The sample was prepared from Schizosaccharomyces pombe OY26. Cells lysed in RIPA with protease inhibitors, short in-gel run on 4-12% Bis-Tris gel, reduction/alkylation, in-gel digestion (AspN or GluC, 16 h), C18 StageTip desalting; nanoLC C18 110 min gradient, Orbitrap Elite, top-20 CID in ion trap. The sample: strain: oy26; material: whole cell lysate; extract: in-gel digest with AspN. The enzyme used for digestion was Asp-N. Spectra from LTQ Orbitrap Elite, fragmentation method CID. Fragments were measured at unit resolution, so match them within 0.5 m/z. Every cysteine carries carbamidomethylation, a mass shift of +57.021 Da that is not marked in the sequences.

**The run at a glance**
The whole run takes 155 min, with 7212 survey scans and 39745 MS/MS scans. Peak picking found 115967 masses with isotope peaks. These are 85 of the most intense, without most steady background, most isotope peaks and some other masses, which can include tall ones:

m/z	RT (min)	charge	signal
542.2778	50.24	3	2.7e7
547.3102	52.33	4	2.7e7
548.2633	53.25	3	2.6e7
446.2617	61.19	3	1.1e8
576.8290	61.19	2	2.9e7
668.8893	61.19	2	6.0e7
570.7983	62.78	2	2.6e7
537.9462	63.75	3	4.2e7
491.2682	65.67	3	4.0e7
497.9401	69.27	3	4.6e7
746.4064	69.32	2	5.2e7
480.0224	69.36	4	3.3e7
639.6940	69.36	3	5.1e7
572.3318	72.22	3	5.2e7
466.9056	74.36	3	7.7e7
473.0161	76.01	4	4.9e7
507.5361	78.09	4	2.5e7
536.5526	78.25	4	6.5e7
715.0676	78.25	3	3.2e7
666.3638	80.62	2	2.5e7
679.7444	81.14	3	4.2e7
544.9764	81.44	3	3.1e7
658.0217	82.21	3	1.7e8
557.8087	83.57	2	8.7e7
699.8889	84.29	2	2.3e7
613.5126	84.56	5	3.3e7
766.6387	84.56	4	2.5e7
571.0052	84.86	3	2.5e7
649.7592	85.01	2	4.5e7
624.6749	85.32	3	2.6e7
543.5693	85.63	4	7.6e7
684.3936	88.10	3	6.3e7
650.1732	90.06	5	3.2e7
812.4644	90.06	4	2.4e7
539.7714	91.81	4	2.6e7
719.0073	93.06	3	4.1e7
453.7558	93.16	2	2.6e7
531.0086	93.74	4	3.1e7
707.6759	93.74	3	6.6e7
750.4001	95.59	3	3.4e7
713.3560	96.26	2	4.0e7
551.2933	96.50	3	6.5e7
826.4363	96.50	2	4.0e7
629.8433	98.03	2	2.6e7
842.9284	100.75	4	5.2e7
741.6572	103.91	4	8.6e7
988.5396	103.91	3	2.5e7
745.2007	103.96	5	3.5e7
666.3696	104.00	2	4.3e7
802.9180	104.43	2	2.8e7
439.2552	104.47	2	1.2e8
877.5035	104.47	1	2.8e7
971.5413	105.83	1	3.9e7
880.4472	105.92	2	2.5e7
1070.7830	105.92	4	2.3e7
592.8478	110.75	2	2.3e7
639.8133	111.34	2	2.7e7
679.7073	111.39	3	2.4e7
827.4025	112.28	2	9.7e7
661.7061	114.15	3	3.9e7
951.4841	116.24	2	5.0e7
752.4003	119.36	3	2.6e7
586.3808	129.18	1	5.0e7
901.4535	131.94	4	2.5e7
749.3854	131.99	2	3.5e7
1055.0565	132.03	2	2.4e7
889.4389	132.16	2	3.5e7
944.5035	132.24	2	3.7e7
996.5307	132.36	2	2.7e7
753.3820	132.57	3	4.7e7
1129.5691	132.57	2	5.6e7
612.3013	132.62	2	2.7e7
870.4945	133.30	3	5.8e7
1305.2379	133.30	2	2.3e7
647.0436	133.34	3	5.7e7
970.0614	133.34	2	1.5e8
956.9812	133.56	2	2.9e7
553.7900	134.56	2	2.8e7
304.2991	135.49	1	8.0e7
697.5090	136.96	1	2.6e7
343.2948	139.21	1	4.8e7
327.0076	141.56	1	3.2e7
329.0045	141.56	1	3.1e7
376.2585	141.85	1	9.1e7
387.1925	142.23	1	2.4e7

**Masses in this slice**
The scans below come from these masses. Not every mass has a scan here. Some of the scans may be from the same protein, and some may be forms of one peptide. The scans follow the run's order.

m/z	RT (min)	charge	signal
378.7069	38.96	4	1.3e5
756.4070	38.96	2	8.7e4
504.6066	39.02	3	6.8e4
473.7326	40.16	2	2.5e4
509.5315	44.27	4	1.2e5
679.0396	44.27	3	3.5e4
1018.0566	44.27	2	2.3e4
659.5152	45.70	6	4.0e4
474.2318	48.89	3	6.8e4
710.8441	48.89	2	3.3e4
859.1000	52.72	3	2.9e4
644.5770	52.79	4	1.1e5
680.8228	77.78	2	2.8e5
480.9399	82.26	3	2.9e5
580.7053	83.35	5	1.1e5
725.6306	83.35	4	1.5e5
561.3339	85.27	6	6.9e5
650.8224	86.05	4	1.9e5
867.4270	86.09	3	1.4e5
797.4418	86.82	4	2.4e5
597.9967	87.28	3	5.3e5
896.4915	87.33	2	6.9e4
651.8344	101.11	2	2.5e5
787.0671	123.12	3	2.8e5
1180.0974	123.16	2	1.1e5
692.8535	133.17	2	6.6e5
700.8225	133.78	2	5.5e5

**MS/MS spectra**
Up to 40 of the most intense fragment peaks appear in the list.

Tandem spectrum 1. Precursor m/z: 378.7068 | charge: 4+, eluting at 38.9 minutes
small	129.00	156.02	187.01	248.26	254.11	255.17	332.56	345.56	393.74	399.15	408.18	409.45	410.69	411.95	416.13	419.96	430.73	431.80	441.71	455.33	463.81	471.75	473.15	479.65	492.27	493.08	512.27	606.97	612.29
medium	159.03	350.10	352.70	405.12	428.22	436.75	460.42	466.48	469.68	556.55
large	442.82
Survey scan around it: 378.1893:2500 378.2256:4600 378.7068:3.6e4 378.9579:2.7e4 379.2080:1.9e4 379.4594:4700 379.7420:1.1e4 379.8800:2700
Leading candidate: DALTKKDVEKEVH - firm, 99%
Peak assignments: {"y1": 156.02, "a2": 159.03, "b2": 187.01, "y2": 255.17, "y10(3+)": 405.12, "y11(3+)": 442.82, "y12(3+)": 466.48, "y10(2+)": 606.97}

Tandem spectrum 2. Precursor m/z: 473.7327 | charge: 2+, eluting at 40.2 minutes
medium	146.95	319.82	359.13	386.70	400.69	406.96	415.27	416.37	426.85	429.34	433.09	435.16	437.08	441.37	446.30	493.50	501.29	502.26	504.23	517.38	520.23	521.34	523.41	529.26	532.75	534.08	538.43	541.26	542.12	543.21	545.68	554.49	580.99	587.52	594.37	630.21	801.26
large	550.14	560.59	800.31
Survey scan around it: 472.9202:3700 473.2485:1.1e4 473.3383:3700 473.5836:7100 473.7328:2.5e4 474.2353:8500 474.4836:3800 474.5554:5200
Leading candidate: DSRAAEGLQ - firm, 99%
Peak assignments: {"y1": 146.95, "b3": 359.13, "y8(2+)": 416.37, "y4": 446.30, "b5": 501.29, "y5": 517.38, "b6": 630.21, "b8": 800.31, "b8+i": 801.26}

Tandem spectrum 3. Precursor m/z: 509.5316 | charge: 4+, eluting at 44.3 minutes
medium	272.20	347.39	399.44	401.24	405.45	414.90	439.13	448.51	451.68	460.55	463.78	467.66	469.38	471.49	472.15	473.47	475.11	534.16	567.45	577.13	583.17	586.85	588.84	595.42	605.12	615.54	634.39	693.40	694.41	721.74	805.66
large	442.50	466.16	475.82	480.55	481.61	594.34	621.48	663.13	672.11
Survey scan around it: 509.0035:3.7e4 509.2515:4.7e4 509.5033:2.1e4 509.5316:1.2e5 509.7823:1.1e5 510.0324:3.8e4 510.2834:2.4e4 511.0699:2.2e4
Leading candidate: DVRNKQKTSALTVNAHPGV - good, 90%
Peak assignments: {"y3": 272.20, "y7(2+) or b9-H2O(3+)": 347.39, "y5": 480.55, "y5+i": 481.61, "y6": 594.34, "y6+i": 595.42, "b11(2+)": 621.48, "b12-H2O(2+)": 663.13, "b12(2+)": 672.11, "y7": 693.40, "b13(2+)": 721.74}

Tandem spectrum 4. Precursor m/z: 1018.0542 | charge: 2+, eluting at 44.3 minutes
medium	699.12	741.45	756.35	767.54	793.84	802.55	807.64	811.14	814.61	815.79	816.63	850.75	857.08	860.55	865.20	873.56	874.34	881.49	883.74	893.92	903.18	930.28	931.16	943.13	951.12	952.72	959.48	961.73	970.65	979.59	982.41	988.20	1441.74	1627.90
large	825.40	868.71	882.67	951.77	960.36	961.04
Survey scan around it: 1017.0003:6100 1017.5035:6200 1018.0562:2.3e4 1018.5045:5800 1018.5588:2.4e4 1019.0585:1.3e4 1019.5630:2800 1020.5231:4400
Leading candidate: DVRNKQKTSALTVNAHPGV - good, 90%
Peak assignments: {"b6": 741.45, "b16-H2O(2+)": 873.56, "b16(2+)": 882.67, "b17(2+)": 931.16, "y18-H2O(2+)": 951.77, "b18(2+)": 959.48, "y18(2+)": 960.36, "b8": 970.65, "b13": 1441.74}

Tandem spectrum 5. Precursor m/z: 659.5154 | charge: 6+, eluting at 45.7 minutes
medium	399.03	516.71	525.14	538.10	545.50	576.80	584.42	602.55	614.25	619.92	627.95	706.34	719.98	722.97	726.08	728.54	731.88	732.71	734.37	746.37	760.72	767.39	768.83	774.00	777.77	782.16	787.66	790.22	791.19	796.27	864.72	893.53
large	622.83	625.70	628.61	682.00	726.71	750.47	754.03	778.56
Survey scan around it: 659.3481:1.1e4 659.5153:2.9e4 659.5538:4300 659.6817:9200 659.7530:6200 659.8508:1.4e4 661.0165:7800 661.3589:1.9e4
Leading candidate: no confident match

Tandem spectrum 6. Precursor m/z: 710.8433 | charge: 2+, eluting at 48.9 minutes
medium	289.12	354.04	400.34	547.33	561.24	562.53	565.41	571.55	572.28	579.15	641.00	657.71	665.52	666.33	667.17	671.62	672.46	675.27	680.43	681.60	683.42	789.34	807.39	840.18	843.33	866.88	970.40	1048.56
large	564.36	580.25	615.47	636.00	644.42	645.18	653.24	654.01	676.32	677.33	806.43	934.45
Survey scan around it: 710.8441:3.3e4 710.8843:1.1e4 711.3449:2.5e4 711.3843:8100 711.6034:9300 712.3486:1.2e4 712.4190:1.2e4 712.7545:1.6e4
Leading candidate: DEQNQLEFKRN - firm, 99%
Peak assignments: {"y2": 289.12, "y4-NH3": 547.33, "y4": 564.36, "y4+i": 565.41, "y10(2+)": 653.24, "y5-NH3": 676.32, "y5-NH3+i": 677.33, "y6": 806.43, "y6+i": 807.39, "y7": 934.45, "y8": 1048.56}

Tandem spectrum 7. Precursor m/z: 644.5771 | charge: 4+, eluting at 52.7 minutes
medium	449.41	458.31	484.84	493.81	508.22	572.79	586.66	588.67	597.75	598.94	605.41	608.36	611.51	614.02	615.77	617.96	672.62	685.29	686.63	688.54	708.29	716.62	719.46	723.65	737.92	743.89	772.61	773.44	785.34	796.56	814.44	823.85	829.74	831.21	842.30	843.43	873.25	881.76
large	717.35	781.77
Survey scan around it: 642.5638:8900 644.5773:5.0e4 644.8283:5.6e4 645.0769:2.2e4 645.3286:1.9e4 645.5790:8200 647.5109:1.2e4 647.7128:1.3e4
Leading candidate: (ac)-SKRAAEETVEFNSKNGPGQRGTVA - firm, 99%
Peak assignments: {"b8(2+)": 458.31, "b6": 685.29, "y14(2+)": 717.35, "y15(2+)": 781.77, "y8": 785.34, "b7": 814.44, "y16(2+)": 831.21, "y9": 842.30, "y17(2+)": 881.76}

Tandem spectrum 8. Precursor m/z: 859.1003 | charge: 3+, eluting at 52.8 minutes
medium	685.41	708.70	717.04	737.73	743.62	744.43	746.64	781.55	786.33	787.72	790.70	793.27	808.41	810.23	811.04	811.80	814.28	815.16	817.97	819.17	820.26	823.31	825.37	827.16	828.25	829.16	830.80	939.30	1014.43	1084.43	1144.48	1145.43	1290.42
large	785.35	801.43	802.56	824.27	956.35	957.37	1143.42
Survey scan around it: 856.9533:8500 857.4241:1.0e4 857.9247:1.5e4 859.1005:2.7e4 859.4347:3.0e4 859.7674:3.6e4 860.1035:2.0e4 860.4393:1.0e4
The same neutral mass as scan 7, in a different charge state and at about the same time. Shared peaks include that scan's b7, y8, y14(2+), y15(2+) and y16(2+).
Leading candidate: (ac)-SKRAAEETVEFNSKNGPGQRGTVA - good, 90%
Peak assignments: {"y14(2+)": 717.04, "y15(2+)": 781.55, "y8": 785.35, "b14-H2O(2+)": 801.43, "b14(2+) or y23-H2O(3+)": 810.23, "b7": 814.28, "y16(2+)": 830.80, "y10-NH3": 939.30, "y10": 956.35, "y10+i": 957.37, "b9": 1014.43, "y11": 1084.43, "b10 or b21(2+)": 1143.42, "b11": 1290.42}

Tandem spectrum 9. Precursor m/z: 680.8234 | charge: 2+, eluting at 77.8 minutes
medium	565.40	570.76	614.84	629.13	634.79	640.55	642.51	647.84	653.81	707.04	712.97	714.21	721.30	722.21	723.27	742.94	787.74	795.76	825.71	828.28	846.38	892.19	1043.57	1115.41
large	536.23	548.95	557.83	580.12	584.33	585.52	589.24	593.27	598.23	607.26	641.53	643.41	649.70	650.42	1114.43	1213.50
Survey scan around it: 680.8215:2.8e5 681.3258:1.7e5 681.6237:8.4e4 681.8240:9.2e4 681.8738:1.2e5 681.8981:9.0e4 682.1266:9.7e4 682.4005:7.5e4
Leading candidate: DSSPFLSHTAAVE - firm, 99%
Peak assignments: {"y10(2+)": 536.23, "b11(2+)": 557.83, "y11(2+)": 580.12, "b12(2+)": 607.26, "b10": 1043.57, "b11": 1114.43, "b11+i": 1115.41, "b12": 1213.50}

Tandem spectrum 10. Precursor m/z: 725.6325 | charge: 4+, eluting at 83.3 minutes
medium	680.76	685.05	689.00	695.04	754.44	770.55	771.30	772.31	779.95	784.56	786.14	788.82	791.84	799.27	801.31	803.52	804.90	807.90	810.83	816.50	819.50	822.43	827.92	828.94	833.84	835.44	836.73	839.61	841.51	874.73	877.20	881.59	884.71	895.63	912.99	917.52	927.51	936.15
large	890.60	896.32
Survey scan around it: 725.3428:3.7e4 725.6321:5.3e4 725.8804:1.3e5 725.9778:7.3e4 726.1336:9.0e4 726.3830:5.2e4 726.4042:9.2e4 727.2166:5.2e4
Leading candidate: DVGLGRTAFINTLCEKPLIRHNNNF - good, 90%
Peak assignments: {"b8": 770.55, "y6": 801.31, "y13(2+)": 827.92, "b9": 917.52}

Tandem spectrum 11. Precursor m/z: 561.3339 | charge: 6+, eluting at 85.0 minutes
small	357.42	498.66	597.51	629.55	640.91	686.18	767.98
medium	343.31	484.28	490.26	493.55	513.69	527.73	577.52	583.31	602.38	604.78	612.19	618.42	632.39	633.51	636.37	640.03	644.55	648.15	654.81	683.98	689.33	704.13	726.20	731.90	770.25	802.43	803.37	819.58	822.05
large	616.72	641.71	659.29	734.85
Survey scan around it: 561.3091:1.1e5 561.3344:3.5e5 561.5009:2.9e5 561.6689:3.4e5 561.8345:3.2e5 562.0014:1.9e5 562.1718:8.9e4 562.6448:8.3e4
Leading candidate: none found

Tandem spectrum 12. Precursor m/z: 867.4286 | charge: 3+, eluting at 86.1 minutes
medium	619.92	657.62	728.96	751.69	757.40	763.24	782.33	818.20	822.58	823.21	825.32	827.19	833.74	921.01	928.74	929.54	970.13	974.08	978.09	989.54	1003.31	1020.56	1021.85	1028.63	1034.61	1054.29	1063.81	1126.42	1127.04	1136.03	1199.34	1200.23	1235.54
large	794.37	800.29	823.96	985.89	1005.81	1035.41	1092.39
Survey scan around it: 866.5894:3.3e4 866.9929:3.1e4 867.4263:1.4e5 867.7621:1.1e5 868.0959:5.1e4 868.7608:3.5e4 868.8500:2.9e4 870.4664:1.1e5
Leading candidate: DSLGEERRAWPHQMYLVGGSQAL - firm, 99%
Peak assignments: {"y17(3+) or b16(3+)": 657.62, "b13(2+)": 782.33, "y14(2+)": 794.37, "y21(3+) or b21(3+)": 800.29, "b22(3+)": 823.96, "y17(2+) or b16(2+)": 985.89, "y10-H2O": 1020.56, "b17(2+)": 1035.41, "b18(2+)": 1063.81, "b19(2+)": 1092.39, "b20(2+)": 1136.03, "b22(2+)": 1235.54}

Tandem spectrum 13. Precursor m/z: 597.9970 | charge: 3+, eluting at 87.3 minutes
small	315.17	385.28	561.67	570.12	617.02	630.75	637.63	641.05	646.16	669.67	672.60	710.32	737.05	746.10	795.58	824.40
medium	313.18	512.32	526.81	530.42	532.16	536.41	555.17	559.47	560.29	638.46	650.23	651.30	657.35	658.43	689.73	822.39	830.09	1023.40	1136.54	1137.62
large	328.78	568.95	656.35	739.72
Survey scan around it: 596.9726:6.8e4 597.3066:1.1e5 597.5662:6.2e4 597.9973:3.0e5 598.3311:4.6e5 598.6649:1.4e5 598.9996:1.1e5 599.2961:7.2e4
Leading candidate: DAQPSKIPWLPGGKINA - good, 90%
Peak assignments: {"b3": 315.17, "y7(2+)": 328.78, "y8(2+)": 385.28, "b9(2+)": 512.32, "y10(2+)": 526.81, "y6": 559.47, "b10(2+)": 568.95, "y7": 656.35, "y7+i": 657.35, "y14(2+)": 739.72, "y16-H2O(2+)": 830.09, "b9": 1023.40, "b10": 1136.54, "b10+i": 1137.62}

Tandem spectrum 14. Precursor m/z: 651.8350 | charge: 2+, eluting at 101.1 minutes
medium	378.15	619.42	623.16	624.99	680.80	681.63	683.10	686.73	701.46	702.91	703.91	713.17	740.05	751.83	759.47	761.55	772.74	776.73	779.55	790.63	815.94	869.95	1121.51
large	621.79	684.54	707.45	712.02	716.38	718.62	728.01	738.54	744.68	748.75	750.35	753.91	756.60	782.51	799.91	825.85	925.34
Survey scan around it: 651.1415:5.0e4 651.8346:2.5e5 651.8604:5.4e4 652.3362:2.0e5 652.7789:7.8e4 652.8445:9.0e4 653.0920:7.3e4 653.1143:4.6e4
Leading candidate: DIEYYKIPVY - good, 90%
Peak assignments: {"y3": 378.15, "y5": 619.42, "y6": 782.51, "b7": 925.34, "b9": 1121.51}

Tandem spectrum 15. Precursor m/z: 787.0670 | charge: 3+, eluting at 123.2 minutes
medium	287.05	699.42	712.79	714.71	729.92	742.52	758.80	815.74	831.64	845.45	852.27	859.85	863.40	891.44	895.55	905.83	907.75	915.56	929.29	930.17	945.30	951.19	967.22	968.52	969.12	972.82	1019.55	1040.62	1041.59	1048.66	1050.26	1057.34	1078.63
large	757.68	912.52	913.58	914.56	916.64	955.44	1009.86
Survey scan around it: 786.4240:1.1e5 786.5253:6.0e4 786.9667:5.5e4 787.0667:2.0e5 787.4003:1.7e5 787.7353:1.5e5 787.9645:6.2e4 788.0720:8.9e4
Leading candidate: DMPAIWSLNAQIPRTLQYGNA - good, 90%
Peak assignments: {"b16-H2O(2+)": 895.55, "y16-H2O(2+)": 907.75, "y16(2+)": 916.64, "b17(2+)": 968.52, "y9": 1019.55, "b18(2+)": 1050.26, "y19(2+)": 1057.34, "b19(2+)": 1078.63}

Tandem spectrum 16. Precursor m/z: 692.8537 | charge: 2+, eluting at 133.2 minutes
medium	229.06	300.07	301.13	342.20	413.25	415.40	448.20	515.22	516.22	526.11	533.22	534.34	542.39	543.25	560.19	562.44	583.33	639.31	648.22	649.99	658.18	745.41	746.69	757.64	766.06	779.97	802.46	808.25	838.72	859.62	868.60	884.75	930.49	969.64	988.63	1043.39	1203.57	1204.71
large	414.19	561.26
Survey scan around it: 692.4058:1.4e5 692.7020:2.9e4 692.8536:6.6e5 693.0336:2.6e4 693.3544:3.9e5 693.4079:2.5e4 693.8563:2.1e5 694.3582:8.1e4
Leading candidate: DIILQYIESQY - firm, 99%
Peak assignments: {"b2": 229.06, "b3": 342.20, "y4": 526.11, "b5": 583.33, "y5": 639.31, "y6": 802.46, "b7": 859.62, "y7": 930.49, "b8": 988.63, "y8": 1043.39, "b10": 1203.57, "b10+i": 1204.71}

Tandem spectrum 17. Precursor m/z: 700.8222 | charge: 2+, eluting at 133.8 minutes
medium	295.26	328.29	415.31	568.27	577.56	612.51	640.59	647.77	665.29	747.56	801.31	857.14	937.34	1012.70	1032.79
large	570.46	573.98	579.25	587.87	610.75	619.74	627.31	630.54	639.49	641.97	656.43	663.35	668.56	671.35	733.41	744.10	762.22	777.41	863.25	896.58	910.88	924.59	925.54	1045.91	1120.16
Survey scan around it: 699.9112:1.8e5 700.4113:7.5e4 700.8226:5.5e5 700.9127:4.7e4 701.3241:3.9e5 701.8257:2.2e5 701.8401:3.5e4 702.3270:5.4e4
Leading candidate: DWSPFEYSLLSG - good, 90%
Peak assignments: {"y6": 639.49, "y6+i": 640.59, "b7": 925.54, "y9": 1012.70}

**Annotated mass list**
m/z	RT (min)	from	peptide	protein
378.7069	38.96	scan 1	DALTKKDVEKEVH	ptr2
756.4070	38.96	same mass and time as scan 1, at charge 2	DALTKKDVEKEVH	ptr2
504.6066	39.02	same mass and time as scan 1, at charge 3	DALTKKDVEKEVH	ptr2
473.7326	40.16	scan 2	DSRAAEGLQ	rrb1
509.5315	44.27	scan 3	DVRNKQKTSALTVNAHPGV	rrb1
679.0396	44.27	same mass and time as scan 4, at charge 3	DVRNKQKTSALTVNAHPGV	rrb1
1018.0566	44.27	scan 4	DVRNKQKTSALTVNAHPGV	rrb1
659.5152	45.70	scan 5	not assigned	-
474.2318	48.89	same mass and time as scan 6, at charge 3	DEQNQLEFKRN	ptr2
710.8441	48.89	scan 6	DEQNQLEFKRN	ptr2
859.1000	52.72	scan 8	(ac)-SKRAAEETVEFNSKNGPGQRGTVA	rrb1
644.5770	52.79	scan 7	(ac)-SKRAAEETVEFNSKNGPGQRGTVA	rrb1
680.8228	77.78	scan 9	DSSPFLSHTAAVE	rrb1
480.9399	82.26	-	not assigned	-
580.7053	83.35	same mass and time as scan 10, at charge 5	DVGLGRTAFINTLCEKPLIRHNNNF	spn3
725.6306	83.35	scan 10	DVGLGRTAFINTLCEKPLIRHNNNF	spn3
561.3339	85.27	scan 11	not assigned	-
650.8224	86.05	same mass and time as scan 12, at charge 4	DSLGEERRAWPHQMYLVGGSQAL	rrb1
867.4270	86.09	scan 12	DSLGEERRAWPHQMYLVGGSQAL	rrb1
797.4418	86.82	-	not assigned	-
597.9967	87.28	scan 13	DAQPSKIPWLPGGKINA	rrb1
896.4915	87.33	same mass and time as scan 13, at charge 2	DAQPSKIPWLPGGKINA	rrb1
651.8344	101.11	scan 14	DIEYYKIPVY	spn3
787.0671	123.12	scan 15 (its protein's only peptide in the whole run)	DMPAIWSLNAQIPRTLQYGNA	SPBP23A10.11c (rests on one peptide)
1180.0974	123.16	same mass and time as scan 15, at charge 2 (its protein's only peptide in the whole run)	DMPAIWSLNAQIPRTLQYGNA	SPBP23A10.11c (rests on one peptide)
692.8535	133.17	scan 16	DIILQYIESQY	spn3
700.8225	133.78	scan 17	DWSPFEYSLLSG	rrb1

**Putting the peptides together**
- Scans 1 and 6: 2 peptides of Probable peptide transporter ptr2 (ptr2, Q9P380). These scans cover residues 569-592 of its 618 residues.
- Scans 2, 3, 4, 7, 8, 9, 12, 13 and 17: 7 peptides of Ribosome assembly protein rrb1 (rrb1, Q9P783). These scans cover residues 2-25, 67-83, 114-136, 253-264, 283-295, 320-338 and 427-435 of its 480 residues.
- Scans 10, 14 and 16: 3 peptides of Septin homolog spn3 (spn3, P48008). These scans cover residues 21-45, 94-104 and 181-190 of its 373 residues.